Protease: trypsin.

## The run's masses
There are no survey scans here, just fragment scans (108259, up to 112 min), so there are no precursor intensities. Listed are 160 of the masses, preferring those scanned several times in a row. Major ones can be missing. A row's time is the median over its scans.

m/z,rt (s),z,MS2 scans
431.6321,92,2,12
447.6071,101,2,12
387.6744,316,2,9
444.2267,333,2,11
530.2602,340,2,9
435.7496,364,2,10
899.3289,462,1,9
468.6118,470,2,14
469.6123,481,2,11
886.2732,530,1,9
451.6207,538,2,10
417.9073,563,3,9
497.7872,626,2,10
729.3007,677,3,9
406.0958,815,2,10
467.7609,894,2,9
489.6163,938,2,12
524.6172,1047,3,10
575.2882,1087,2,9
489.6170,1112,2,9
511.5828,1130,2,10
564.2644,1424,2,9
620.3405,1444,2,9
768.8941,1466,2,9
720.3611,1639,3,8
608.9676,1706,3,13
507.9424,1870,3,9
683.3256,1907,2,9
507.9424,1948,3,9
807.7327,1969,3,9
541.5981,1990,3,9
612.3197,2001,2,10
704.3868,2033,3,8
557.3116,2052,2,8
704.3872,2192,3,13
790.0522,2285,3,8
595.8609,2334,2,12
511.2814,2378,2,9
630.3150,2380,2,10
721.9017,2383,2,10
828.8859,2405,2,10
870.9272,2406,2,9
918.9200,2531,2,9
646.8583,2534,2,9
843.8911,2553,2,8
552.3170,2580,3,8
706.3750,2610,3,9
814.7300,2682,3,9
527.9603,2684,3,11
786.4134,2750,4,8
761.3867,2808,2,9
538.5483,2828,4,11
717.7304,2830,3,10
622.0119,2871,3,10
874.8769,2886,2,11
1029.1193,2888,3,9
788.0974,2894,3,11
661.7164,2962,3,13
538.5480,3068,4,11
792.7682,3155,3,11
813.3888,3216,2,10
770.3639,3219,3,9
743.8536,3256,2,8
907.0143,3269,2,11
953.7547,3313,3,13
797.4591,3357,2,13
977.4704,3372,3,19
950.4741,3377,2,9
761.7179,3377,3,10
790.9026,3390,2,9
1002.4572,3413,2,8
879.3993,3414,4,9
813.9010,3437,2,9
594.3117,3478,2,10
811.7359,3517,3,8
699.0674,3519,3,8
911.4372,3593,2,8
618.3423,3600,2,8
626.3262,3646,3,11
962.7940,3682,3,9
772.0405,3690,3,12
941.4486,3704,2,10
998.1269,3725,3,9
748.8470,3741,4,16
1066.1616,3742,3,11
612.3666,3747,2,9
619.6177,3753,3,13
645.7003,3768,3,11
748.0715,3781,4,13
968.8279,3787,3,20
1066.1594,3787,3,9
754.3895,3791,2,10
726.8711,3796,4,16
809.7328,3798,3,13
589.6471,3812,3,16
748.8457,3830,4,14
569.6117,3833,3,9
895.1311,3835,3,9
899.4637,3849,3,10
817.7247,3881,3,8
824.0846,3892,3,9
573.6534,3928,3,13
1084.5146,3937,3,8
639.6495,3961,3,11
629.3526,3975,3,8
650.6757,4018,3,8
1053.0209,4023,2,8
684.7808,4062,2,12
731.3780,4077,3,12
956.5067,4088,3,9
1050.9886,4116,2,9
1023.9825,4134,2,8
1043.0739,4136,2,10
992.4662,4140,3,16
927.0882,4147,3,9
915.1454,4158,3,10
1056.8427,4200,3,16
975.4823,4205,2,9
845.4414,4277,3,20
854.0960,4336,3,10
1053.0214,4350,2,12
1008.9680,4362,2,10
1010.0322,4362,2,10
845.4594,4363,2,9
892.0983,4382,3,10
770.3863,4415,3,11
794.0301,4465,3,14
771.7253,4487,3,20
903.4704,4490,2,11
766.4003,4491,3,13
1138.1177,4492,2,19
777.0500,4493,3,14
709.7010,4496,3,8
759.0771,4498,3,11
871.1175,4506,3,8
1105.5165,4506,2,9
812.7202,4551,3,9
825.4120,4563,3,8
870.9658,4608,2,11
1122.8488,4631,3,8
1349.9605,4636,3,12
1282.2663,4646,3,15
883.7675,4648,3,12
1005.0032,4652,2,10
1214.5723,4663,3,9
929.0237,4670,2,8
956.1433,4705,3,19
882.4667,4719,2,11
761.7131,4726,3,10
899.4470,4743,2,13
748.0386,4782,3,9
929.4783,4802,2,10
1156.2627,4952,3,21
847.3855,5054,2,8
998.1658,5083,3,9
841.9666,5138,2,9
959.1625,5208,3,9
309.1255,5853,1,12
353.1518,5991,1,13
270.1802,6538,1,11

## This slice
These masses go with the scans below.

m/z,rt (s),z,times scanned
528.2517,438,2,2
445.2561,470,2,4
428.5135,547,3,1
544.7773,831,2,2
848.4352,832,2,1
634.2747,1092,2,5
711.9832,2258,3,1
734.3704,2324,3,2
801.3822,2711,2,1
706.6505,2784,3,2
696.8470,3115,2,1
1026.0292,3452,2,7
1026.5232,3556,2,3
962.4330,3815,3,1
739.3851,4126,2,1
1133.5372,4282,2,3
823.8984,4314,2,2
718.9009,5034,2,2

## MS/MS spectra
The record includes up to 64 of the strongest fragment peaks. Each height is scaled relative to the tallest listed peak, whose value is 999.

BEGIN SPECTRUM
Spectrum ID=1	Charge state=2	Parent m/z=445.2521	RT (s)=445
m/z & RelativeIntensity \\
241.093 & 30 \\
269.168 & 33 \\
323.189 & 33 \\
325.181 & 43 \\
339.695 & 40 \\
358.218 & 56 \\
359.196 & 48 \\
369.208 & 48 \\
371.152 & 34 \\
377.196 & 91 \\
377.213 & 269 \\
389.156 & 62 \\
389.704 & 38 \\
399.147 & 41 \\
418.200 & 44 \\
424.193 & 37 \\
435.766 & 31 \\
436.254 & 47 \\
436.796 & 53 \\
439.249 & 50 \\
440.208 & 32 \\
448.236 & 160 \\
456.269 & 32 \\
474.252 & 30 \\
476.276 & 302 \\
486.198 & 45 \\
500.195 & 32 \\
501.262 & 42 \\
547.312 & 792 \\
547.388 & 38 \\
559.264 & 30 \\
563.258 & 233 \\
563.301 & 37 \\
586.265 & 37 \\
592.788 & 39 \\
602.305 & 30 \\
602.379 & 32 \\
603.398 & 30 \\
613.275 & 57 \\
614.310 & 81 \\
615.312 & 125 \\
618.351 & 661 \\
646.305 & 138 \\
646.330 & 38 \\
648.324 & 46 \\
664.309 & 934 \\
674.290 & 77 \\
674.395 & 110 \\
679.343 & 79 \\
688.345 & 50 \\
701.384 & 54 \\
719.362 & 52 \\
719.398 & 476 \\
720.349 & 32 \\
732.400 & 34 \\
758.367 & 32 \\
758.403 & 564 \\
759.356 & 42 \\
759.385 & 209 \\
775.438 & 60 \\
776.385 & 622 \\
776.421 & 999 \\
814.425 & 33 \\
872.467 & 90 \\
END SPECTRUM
Ions assigned:
mz,ion
377.213,y3
476.276,y4
547.312,y5
618.351,y6
719.398,y7
776.421,y8
701.384,b8
359.196,y3-18
758.403,y8-18
759.385,y8-17
325.181,b4-18
436.254,p-18^2+
Call: LGTAAVTSR(me)
How sure: 0.80
Runners-up: none of these [0.20]

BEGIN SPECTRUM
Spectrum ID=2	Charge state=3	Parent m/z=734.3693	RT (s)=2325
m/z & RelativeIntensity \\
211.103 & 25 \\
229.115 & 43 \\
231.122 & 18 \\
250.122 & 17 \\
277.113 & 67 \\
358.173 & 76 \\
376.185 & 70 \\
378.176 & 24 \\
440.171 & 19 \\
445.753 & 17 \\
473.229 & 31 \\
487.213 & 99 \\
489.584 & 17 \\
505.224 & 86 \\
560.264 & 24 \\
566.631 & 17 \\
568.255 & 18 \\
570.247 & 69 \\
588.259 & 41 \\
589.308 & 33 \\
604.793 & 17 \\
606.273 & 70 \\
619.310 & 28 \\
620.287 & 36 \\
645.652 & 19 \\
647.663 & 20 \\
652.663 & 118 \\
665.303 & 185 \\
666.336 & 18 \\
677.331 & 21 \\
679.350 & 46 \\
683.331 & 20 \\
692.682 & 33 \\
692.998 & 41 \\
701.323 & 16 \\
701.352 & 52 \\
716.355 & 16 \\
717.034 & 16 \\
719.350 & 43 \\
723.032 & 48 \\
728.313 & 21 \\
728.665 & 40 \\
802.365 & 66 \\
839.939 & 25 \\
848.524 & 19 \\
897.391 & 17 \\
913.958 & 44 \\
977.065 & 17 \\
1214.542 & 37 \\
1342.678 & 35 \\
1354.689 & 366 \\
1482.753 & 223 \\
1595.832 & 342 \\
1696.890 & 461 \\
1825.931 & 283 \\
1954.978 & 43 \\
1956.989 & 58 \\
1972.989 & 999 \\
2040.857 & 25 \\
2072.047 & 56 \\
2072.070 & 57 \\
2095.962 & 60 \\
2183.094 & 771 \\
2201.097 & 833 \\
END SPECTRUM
Ions assigned:
mz,ion
568.255,y4
665.303,y5
802.365,y6
1354.689,y11
1482.753,y12
1595.832,y13
1696.890,y14
1825.931,y15
1972.989,y16
2072.070,y17
229.115,b2
376.185,b3
505.224,b4
606.273,b5
719.350,b6
839.939,y14-18^2+
1954.978,y16-18
211.103,b2-18
358.173,b3-18
487.213,b4-18
588.259,b5-18
701.352,b6-18
2201.097,p
Call: EVFETLQPVVEKHPEYEK
How sure: 0.99

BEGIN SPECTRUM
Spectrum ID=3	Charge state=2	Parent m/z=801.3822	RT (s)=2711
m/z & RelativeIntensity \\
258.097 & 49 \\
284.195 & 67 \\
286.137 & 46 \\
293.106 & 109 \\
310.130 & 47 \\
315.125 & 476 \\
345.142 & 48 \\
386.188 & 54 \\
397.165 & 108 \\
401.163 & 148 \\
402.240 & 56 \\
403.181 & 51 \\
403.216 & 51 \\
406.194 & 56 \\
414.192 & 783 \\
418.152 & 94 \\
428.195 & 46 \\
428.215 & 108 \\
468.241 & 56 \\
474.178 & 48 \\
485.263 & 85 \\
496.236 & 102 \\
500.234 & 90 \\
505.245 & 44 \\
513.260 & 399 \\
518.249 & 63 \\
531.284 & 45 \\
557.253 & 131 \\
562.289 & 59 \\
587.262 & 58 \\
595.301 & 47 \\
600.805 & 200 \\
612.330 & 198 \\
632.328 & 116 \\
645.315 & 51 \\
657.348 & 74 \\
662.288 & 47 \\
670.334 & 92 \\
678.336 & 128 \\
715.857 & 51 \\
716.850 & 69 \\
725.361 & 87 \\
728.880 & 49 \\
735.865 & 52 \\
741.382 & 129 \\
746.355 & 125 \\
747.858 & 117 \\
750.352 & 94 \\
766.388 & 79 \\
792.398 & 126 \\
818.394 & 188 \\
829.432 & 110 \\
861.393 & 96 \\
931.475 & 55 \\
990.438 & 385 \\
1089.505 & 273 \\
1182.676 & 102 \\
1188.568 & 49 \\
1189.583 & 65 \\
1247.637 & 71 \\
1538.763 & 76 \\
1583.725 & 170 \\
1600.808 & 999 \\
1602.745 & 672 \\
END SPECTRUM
Ions assigned:
mz,ion
518.249,y4
746.355,y6
861.393,y7
990.438,y8
1089.505,y9
1188.568,y10
315.125,b3
414.192,b4
513.260,b5
612.330,b6
741.382,b7
500.234,y4-18
735.865,y13-17^2+
397.165,b4-17
496.236,b5-17
595.301,b6-17
Call: NAEVVVEDEVDLDR
How sure: 0.99

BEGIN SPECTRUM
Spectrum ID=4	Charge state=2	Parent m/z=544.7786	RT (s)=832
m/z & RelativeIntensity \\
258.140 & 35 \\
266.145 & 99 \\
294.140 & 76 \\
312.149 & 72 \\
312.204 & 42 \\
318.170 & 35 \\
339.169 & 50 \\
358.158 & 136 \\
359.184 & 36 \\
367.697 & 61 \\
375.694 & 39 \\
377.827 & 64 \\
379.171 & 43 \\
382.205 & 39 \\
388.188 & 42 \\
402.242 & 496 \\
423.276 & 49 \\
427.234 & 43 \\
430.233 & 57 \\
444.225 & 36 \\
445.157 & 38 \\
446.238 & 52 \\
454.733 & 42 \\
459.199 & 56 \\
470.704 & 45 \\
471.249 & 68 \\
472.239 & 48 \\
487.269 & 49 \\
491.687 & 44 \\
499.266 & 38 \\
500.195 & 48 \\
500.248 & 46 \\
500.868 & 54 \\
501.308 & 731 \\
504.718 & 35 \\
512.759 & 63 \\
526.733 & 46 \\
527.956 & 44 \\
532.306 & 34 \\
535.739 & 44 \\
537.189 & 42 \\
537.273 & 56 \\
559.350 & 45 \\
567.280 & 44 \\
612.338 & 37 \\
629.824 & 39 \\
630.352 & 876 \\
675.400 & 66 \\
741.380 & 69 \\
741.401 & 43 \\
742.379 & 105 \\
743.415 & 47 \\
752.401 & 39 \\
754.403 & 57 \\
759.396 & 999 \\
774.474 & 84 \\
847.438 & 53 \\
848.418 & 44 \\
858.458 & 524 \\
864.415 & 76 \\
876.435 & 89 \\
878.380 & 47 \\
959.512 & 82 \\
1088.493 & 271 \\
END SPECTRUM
Ions assigned:
mz,ion
402.242,y3
501.308,y4
630.352,y5
759.396,y6
858.458,y7
959.512,y8
459.199,b4
612.338,y5-18
741.380,y6-18
742.379,y6-17
471.249,y8-18^2+
312.149,b3-18
358.158,internal VEE
Call: ETVEEVQVR
How sure: 0.99

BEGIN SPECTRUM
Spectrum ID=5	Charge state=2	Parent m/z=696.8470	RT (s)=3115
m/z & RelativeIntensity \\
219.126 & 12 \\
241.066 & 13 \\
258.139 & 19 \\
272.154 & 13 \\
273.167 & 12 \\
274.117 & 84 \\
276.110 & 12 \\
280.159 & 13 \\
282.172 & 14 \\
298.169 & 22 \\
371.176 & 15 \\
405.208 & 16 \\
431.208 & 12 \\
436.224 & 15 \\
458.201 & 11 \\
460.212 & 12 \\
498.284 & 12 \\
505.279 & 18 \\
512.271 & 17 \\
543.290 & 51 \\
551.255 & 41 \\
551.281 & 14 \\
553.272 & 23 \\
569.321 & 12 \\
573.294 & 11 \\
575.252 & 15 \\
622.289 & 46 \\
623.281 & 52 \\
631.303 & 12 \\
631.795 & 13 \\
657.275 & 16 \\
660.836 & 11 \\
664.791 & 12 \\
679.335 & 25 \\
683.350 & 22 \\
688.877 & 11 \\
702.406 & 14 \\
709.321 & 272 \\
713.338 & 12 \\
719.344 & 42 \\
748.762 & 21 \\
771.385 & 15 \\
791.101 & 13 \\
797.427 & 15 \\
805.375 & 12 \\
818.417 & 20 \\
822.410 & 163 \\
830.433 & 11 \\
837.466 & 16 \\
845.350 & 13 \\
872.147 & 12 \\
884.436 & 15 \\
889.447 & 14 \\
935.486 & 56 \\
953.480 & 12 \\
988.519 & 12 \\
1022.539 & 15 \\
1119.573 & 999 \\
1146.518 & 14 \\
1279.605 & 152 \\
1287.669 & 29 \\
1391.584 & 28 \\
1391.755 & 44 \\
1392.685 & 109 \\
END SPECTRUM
Ions assigned:
mz,ion
436.224,y3
551.255,y4
622.289,y5
709.321,y6
822.410,y7
935.486,y8
1022.539,y9
1119.573,y10
1279.605,y11
274.117,b2
371.176,b3
458.201,b4
805.375,y7-17
551.281,y10-18^2+
631.303,y11-18^2+
631.795,y11-17^2+
553.272,b5-18
1392.685,p
Call: LC(cam)PSILSADFNR
How sure: 0.99
Looks chimeric with: TVGFVAVGPEGGFR/2 at m/z 696.86, with b4 405.208, y7 719.344, y9 889.447, y10 988.519

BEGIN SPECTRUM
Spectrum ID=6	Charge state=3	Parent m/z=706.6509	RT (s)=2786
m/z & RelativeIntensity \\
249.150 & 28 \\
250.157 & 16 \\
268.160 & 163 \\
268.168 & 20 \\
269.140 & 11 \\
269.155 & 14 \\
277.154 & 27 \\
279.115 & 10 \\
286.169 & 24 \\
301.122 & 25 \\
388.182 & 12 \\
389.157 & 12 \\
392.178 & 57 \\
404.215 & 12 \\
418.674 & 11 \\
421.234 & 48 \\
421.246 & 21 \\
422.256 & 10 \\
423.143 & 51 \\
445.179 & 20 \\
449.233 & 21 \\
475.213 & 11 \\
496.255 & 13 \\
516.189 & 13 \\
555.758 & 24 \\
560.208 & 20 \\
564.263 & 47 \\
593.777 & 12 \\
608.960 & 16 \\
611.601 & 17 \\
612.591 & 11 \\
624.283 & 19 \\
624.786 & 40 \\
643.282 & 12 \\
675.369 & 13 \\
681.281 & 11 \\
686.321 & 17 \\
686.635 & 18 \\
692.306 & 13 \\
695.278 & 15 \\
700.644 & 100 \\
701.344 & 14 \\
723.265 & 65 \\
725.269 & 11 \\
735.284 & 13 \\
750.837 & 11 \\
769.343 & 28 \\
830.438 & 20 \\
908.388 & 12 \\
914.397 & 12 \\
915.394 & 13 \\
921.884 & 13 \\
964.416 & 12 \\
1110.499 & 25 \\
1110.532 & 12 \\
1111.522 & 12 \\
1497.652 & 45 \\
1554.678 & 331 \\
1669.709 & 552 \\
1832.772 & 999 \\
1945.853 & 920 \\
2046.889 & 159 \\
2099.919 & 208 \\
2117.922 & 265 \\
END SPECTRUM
Ions assigned:
mz,ion
496.255,y4
914.397,y8
1110.499,y10
555.758,y10^2+
624.283,y11^2+
1497.652,y13
1554.678,y14
1669.709,y15
1832.772,y16
1945.853,y17
2046.889,y18
286.169,b3
449.233,b4
564.263,b5
277.154,y2-17
769.343,y14-17^2+
908.388,y16-17^2+
964.416,y17-18^2+
268.168,b3-18
593.777,b11-18^2+
700.644,p-18^3+
2117.922,p
392.178,internal LYD
445.179,internal GSYH
915.394,y8 isotope
Call: ATLYDGSYHPVDSSEMAFK
How sure: 0.99

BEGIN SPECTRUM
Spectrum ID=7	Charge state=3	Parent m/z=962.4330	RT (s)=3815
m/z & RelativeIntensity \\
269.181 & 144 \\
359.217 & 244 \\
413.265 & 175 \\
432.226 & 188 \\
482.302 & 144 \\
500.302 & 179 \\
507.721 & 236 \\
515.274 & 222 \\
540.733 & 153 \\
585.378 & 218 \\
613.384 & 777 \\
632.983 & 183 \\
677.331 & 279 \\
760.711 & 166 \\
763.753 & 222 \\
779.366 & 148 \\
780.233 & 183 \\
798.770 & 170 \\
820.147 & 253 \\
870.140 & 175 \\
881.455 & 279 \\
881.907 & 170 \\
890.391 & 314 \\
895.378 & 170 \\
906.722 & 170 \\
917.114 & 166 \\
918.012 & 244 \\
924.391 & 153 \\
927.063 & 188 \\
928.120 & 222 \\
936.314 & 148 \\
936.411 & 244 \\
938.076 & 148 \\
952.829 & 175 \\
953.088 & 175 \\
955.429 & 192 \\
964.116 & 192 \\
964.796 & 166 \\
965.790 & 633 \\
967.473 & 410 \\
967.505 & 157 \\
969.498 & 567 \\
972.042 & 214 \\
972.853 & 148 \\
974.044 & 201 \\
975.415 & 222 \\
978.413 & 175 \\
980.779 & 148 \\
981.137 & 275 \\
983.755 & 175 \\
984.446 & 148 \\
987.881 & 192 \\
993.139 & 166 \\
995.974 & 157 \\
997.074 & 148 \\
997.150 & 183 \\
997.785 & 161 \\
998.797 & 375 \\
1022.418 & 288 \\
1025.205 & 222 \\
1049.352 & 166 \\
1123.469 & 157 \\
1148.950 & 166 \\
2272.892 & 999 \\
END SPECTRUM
Ions assigned:
mz,ion
1022.418,y8
1123.469,y9
987.881,y16^2+
2272.892,y19
500.302,b5
613.384,b6
482.302,b5-18
Call: SLVSLLPSNNEDTDNYTEC(cam)TDDLNR
How sure: 0.60
Runners-up: none of these [0.40]

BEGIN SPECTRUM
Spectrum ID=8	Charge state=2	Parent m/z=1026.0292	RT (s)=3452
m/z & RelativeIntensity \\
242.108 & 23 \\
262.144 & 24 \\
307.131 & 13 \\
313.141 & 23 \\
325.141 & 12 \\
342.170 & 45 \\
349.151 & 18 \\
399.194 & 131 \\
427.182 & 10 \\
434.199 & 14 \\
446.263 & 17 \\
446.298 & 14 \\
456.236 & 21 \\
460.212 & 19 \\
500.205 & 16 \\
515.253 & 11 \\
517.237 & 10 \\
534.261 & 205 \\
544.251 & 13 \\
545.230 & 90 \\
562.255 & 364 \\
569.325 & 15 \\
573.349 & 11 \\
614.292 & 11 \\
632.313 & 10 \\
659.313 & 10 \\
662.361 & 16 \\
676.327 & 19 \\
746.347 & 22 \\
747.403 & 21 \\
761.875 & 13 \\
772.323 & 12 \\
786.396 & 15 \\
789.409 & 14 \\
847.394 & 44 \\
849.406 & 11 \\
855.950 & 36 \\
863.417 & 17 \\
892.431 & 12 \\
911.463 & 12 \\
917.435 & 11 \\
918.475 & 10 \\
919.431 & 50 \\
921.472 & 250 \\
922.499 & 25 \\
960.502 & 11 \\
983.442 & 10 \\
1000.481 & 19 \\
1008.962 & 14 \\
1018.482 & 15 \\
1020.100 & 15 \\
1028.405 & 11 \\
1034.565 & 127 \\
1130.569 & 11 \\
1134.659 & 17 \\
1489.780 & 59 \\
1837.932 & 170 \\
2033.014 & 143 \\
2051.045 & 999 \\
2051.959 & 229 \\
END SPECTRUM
Ions assigned:
mz,ion
446.263,y4
921.472,y8
1034.565,y9
1489.780,y14
1837.932,y17
342.170,b3
399.194,b4
562.255,b5
659.313,b6
746.347,b7
847.394,b8
1130.569,b11
960.502,y18-17^2+
544.251,b5-18
545.230,b5-17
1000.481,b10-17
534.261,a5
2051.045,p
349.151,internal QGY
569.325,internal PSTAVL
Call: NVQGYPSTAVLPYSQALSR
How sure: 0.90

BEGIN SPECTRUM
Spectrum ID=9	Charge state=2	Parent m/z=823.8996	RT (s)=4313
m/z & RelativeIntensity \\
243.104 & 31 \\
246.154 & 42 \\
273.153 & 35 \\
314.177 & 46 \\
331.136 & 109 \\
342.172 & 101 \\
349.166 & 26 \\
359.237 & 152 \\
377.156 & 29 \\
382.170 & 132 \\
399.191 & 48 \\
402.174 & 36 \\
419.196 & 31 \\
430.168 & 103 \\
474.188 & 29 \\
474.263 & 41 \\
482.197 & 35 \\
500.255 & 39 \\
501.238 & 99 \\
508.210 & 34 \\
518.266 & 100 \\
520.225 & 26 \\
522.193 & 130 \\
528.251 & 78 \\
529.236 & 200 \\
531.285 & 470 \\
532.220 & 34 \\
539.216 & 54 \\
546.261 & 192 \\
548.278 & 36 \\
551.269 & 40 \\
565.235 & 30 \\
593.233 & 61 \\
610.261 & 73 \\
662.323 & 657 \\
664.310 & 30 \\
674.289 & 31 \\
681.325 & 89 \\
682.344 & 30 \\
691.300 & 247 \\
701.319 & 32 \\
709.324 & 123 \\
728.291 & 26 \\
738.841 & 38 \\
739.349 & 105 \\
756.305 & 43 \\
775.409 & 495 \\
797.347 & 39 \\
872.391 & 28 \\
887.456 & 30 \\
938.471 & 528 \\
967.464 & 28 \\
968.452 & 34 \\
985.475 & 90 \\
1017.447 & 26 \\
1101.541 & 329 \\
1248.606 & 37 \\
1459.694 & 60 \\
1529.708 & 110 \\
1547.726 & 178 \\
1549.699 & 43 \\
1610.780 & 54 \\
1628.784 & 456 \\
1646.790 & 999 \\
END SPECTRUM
Ions assigned:
mz,ion
246.154,y2
359.237,y3
474.263,y4
531.285,y5
662.323,y6
775.409,y7
938.471,y8
1101.541,y9
551.269,y9^2+
1248.606,y10
738.841,y13^2+
1547.726,y14
342.172,b4
399.191,b5
546.261,b6
709.324,b7
872.391,b8
985.475,b9
701.319,y12-18^2+
1529.708,y14-18
382.170,b5-17
528.251,b6-18
529.236,b6-17
967.464,b9-18
968.452,b9-17
314.177,a4
518.266,a6
1646.790,p
482.197,internal NGFY
Call: VAGNGFYYLMGDIAR
How sure: 0.99

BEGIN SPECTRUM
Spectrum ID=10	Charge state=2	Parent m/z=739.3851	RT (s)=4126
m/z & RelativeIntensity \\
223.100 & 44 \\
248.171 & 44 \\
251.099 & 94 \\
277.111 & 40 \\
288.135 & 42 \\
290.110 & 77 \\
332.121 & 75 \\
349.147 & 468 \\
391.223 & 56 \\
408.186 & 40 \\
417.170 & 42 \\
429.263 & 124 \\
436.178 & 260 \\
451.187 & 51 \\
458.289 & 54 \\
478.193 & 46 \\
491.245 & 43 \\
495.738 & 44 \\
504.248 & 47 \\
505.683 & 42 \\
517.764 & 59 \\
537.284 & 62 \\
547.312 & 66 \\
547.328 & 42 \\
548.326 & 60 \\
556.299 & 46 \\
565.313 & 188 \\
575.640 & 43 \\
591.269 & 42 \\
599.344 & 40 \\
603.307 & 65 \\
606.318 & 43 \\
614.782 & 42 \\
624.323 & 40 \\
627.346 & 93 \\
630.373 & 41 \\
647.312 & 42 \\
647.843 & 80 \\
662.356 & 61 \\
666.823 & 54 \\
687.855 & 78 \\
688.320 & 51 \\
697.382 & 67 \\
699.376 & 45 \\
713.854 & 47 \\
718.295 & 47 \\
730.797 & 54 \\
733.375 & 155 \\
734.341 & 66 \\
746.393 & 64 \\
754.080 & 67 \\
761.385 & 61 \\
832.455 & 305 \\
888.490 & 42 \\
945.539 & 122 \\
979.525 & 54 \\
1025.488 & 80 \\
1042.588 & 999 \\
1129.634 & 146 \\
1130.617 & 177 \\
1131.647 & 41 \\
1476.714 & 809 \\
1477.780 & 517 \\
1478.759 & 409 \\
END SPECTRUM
Ions assigned:
mz,ion
547.328,y4
662.356,y5
733.375,y6
832.455,y7
945.539,y8
1042.588,y9
1129.634,y10
565.313,y10^2+
349.147,b3
436.178,b4
332.121,b3-17
408.186,a4
Call: NAYSPLVADWLTK
How sure: 0.99

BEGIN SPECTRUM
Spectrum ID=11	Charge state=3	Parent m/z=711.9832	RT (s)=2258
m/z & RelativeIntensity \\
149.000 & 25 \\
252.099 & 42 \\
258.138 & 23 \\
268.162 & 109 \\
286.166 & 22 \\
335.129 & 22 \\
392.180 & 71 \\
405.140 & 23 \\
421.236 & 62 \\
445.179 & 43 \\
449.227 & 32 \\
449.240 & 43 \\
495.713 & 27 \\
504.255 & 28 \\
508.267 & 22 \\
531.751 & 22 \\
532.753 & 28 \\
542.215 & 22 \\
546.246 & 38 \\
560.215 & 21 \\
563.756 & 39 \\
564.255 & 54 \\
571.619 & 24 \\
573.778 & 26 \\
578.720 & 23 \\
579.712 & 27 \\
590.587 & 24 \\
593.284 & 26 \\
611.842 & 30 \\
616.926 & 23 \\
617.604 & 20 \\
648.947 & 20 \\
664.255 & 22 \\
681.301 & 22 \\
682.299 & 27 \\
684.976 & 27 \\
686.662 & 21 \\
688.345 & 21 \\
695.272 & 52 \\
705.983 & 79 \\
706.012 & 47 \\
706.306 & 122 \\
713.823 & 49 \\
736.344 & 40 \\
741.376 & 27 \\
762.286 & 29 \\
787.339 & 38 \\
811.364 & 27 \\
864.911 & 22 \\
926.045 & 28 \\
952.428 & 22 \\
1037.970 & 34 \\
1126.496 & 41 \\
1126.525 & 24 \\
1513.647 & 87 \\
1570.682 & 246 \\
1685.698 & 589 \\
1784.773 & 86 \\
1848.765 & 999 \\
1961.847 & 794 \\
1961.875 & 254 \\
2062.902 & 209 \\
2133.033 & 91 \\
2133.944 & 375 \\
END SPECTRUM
Relative to scan 6, the neutral mass is about 16.00 Da heavier. Shared peaks include scan 6's b4. Shifted by that mass, divided by the ion's charge: scan 6's y10 to 1126.496, y10^2+ to 563.756, y13 to 1513.647, y14 to 1570.682, y15 to 1685.698.
Ions assigned:
mz,ion
1126.496,y10
563.756,y10^2+
713.823,y12^2+
1513.647,y13
1570.682,y14
1685.698,y15
1848.765,y16
616.926,y16^3+
1961.847,y17
2062.902,y18
449.240,b4
1784.773,y16-64
268.162,b3-18
546.246,b5-18
495.713,b9-18^2+
705.983,p-18^3+
706.306,p-17^3+
2133.944,p
392.180,internal LYD
445.179,internal GSYH
564.255,y10^2+ isotope
Call: ATLYDGSYHPVDSSEM(ox)AFK
How sure: 0.90

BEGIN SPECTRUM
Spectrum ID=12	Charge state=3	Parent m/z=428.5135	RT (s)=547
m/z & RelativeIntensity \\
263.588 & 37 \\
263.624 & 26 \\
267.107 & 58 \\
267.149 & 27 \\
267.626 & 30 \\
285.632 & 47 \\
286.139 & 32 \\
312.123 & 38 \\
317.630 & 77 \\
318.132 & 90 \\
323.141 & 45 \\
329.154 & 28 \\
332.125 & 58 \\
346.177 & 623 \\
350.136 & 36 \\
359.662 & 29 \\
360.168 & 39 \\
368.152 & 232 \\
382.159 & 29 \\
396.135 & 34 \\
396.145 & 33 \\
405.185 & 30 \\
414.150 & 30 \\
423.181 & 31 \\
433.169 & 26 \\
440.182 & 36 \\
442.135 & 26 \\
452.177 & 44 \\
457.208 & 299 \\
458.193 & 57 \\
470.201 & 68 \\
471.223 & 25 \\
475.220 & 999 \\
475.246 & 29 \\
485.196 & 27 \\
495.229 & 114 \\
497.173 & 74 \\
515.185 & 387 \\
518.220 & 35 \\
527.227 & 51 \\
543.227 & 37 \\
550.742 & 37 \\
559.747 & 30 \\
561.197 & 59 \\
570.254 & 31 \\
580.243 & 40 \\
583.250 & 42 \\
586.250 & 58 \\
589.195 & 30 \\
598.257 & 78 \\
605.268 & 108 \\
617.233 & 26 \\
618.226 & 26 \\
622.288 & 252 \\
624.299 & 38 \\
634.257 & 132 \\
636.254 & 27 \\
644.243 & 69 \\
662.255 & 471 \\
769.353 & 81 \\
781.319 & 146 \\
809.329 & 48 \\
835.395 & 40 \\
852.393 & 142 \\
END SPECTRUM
Ions assigned:
mz,ion
346.177,y3
475.220,y4
622.288,y5
769.353,y6
527.227,y8^2+
368.152,b3
515.185,b4
662.255,b5
329.154,y3-17
457.208,y4-18
458.193,y4-17
852.393,y7-64
495.229,y8-64^2+
518.220,y8-18^2+
497.173,b4-18
598.257,b5-64
644.243,b5-18
634.257,a5
267.107,internal EH
Call: TEHM(ox)FFEGNR
How sure: 0.99

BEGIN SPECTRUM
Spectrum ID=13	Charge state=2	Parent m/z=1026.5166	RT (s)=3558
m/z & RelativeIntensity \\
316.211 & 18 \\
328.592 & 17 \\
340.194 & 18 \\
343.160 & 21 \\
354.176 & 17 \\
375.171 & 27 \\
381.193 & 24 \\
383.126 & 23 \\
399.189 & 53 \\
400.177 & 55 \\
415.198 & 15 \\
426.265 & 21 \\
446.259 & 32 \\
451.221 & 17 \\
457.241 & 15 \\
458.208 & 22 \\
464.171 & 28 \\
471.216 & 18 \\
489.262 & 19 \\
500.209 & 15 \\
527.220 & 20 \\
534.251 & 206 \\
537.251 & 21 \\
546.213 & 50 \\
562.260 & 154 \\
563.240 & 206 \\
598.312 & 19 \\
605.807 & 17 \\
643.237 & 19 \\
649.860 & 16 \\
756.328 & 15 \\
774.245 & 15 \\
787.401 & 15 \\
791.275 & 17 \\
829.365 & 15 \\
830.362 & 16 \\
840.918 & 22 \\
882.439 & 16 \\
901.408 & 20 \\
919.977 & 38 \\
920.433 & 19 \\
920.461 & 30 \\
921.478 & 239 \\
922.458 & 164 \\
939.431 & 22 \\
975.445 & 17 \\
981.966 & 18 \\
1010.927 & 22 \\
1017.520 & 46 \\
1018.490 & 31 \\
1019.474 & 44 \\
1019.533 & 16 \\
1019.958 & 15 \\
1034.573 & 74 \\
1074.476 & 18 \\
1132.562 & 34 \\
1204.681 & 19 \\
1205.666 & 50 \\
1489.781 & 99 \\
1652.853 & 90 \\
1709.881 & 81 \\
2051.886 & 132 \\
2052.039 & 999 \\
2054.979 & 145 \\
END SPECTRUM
Against scan 8, this peptide measures about 0.97 Da heavier. Shared peaks include scan 8's y8, y9 and y14. Moved by the same mass: that scan's b4 to 400.177, b5 to 563.240.
Ions assigned:
mz,ion
921.478,y8
1034.573,y9
1204.681,y11
1489.781,y14
1652.853,y15
1709.881,y16
919.977,y17^2+
343.160,b3
400.177,b4
563.240,b5
1018.490,b10
546.213,b5-17
830.362,b8-18
901.408,b9-18
1017.520,p-18^2+
2052.039,p
Call: NVQ(deam)GYPSTAVLPYSQALSR
How sure: 0.75
Runners-up: N(deam)VQGYPSTAVLPYSQALSR [0.15]

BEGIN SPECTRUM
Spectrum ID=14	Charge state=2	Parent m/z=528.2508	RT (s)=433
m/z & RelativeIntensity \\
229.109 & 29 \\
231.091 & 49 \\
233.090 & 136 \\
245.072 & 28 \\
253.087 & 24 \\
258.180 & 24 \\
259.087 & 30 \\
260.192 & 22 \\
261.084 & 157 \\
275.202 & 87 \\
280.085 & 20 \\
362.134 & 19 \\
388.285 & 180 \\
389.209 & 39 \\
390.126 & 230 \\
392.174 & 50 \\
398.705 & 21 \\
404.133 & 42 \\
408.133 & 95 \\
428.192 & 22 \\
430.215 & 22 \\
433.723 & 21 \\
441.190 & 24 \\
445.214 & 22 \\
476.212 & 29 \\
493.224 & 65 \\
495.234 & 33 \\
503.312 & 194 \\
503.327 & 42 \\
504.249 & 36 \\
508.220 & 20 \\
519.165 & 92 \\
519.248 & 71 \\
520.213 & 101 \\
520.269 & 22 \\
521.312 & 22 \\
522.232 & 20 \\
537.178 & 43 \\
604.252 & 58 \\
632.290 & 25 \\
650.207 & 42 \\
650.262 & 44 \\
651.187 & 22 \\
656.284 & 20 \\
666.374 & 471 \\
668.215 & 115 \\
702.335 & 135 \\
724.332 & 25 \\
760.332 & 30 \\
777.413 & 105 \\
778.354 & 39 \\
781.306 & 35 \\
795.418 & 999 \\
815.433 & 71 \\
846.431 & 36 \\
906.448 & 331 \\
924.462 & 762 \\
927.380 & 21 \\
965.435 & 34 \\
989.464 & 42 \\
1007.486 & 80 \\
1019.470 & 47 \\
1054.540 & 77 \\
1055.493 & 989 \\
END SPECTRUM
Ions assigned:
mz,ion
275.202,y2
388.285,y3
503.312,y4
666.374,y5
795.418,y6
924.462,y7
261.084,b2
390.126,b3
668.215,b5
781.306,b6
258.180,y2-17
777.413,y6-18
389.209,y6-18^2+
906.448,y7-18
650.207,b5-18
233.090,a2
362.134,a3
519.248,p-18^2+
1055.493,p
392.174,internal YDL
408.133,internal EYD
520.269,internal YDLK
537.178,internal EEYD
Call: MEEYDLKK
How sure: 0.98

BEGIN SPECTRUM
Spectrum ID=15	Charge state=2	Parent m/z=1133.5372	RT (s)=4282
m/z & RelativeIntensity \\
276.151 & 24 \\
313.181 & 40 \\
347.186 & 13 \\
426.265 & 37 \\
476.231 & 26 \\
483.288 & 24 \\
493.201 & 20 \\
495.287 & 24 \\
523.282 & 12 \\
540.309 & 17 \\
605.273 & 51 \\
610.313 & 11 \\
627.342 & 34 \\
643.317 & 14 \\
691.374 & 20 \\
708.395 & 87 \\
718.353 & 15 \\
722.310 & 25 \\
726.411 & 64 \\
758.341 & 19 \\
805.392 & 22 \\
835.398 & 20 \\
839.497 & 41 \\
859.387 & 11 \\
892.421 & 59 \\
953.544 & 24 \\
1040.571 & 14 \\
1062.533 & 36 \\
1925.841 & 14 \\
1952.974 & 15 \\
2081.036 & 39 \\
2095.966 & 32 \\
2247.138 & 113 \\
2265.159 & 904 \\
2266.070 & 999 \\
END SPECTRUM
Ions assigned:
mz,ion
722.310,y6
835.398,y7
1925.841,y18
2095.966,y20
483.288,b6
643.317,b7
758.341,b8
859.387,b9
Call: GLGLAAC(cam)DTSSVLDALNDC(cam)VSK
How sure: 0.90

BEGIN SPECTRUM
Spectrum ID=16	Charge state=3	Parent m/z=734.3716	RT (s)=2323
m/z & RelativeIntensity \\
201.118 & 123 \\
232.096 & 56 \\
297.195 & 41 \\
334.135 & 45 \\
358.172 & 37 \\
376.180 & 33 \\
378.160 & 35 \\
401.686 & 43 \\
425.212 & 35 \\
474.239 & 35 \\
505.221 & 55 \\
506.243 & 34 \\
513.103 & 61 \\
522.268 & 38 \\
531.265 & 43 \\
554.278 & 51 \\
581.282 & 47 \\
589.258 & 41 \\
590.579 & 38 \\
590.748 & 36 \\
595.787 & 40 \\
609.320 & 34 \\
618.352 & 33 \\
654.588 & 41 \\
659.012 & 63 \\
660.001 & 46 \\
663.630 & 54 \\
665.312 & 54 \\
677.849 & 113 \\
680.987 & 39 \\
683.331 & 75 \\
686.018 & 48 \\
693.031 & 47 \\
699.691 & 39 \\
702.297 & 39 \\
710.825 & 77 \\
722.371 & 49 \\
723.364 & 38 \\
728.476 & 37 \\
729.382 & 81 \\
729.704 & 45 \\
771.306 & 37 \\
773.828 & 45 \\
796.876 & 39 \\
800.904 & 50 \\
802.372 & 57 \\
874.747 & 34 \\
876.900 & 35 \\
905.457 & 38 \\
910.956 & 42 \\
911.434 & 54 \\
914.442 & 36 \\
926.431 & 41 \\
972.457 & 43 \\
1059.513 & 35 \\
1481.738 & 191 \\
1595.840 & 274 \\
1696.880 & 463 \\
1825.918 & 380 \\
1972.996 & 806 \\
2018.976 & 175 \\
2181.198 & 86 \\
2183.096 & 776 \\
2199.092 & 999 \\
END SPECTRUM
The same precursor as scan 2 and at about the same time. Shared peaks include scan 2's b3, b4, y5, y6, y13, y14, y15 and y16.
Ions assigned:
mz,ion
665.312,y5
802.372,y6
401.686,y6^2+
1059.513,y8
677.849,y11^2+
1595.840,y13
1696.880,y14
1825.918,y15
1972.996,y16
376.180,b3
505.221,b4
358.172,b3-18
201.118,a2
Call: EVFETLQPVVEKHPEYEK
How sure: 0.90

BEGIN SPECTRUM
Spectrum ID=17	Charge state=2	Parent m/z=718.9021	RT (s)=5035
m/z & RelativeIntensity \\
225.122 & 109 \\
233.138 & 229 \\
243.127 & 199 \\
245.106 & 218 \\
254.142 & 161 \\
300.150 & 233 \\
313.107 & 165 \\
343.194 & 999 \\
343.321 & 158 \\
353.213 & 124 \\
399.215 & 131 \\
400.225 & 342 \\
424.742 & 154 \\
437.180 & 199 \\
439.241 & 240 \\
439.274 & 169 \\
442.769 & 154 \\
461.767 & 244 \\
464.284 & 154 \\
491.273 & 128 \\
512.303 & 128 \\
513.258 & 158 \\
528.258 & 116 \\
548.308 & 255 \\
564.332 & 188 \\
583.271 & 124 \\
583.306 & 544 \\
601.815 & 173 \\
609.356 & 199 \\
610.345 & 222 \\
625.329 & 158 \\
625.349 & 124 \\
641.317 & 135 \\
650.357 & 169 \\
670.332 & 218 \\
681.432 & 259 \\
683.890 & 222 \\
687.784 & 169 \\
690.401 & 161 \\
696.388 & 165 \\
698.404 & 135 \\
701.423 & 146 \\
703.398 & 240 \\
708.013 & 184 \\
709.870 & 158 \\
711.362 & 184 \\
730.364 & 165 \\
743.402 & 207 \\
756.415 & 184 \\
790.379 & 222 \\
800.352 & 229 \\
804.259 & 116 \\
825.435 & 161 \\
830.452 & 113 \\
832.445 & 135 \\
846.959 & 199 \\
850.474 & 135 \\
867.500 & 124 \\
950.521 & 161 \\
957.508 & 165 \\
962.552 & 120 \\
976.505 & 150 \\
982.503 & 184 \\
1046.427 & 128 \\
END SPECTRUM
Ions assigned:
mz,ion
343.194,y4
300.150,b3
609.356,b6
711.362,y8-18
225.122,b2-18
Call: ELGVPLVTGDIPGVA
How sure: 0.50
Runners-up: none of these [0.50]

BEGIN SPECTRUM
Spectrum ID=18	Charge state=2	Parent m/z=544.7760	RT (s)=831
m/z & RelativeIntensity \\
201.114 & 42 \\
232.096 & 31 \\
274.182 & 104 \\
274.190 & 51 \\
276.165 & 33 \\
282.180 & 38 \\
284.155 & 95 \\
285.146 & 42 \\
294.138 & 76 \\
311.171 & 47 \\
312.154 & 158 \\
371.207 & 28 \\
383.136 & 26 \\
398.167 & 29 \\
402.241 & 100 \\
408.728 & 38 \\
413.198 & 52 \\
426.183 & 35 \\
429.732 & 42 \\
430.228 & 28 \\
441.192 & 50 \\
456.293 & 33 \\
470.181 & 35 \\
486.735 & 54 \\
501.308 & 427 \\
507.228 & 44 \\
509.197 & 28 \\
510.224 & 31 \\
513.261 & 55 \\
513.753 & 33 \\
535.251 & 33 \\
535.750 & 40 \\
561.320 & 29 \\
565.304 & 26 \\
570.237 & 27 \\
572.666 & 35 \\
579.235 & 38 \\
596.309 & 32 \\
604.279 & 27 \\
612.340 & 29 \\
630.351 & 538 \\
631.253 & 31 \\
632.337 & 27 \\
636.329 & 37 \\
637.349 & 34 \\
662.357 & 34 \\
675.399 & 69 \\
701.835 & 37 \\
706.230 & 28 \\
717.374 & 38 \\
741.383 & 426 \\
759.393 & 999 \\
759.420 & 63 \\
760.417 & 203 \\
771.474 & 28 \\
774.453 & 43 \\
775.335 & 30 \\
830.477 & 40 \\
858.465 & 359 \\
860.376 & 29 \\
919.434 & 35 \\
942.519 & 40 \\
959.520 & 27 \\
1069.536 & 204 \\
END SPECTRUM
Same precursor as scan 4 and at about the same time. Recurring here: scan 4's y3, y4, y5, y6, y7 and y8.
Ions assigned:
mz,ion
274.190,y2
402.241,y3
501.308,y4
630.351,y5
759.393,y6
858.465,y7
429.732,y7^2+
959.520,y8
612.340,y5-18
741.383,y6-18
312.154,b3-18
441.192,b4-18
570.237,b5-18
Call: ETVEEVQVR
How sure: 0.99

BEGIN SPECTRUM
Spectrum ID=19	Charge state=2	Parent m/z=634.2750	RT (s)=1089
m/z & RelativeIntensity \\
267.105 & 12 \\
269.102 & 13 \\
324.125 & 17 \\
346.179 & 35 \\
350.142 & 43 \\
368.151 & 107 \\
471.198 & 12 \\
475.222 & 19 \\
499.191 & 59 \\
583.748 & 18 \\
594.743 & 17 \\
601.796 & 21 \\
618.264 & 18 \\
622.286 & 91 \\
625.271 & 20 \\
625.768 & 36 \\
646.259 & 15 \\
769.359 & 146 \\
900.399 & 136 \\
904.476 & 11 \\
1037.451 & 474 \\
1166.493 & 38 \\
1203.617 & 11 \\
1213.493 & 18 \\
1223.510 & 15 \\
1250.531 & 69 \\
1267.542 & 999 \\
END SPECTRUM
Relative to scan 12, the neutral mass is about 15.98 Da lighter. Shared peaks include that scan's b3, y3, y4, y5 and y6. Moved by the same mass: that scan's b4 to 499.191, b5 to 646.259.
Ions assigned:
mz,ion
346.179,y3
475.222,y4
622.286,y5
769.359,y6
900.399,y7
1037.451,y8
1166.493,y9
583.748,y9^2+
368.151,b3
499.191,b4
646.259,b5
350.142,b3-18
471.198,a4
618.264,a5
625.271,p-18^2+
625.768,p-17^2+
1267.542,p
267.105,internal EH
269.102,internal HM
Call: TEHMFFEGNR
How sure: 0.99

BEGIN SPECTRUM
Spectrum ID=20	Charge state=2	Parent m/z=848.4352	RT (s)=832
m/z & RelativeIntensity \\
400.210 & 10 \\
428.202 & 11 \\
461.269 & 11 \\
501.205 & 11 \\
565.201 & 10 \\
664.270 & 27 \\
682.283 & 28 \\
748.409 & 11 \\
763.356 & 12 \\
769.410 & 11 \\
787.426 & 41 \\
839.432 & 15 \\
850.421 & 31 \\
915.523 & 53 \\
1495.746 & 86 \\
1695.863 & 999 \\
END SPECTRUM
Ions assigned:
mz,ion
461.269,y5
787.426,y8
915.523,y9
1495.746,y14
682.283,b6
769.410,y8-18
501.205,b5-18
664.270,b6-18
839.432,p-18^2+
1695.863,p
Call: TVSC(cam)AYVKPTQSGGIK
How sure: 0.90

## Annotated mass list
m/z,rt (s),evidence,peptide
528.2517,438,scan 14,MEEYDLKK
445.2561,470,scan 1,LGTAAVTSR(me) (uncertain)
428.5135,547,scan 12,TEHM(ox)FFEGNR
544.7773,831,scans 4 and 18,ETVEEVQVR
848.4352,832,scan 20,TVSC(cam)AYVKPTQSGGIK
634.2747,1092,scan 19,TEHMFFEGNR
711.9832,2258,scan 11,ATLYDGSYHPVDSSEM(ox)AFK
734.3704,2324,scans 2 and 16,EVFETLQPVVEKHPEYEK
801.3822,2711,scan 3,NAEVVVEDEVDLDR
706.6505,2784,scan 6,ATLYDGSYHPVDSSEMAFK
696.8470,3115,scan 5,LC(cam)PSILSADFNR
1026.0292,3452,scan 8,NVQGYPSTAVLPYSQALSR
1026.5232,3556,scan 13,NVQ(deam)GYPSTAVLPYSQALSR (site uncertain)
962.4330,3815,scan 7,SLVSLLPSNNEDTDNYTEC(cam)TDDLNR (uncertain)
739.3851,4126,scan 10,NAYSPLVADWLTK
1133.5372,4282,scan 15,GLGLAAC(cam)DTSSVLDALNDC(cam)VSK
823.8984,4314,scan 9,VAGNGFYYLMGDIAR
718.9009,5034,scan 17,ELGVPLVTGDIPGVA (uncertain)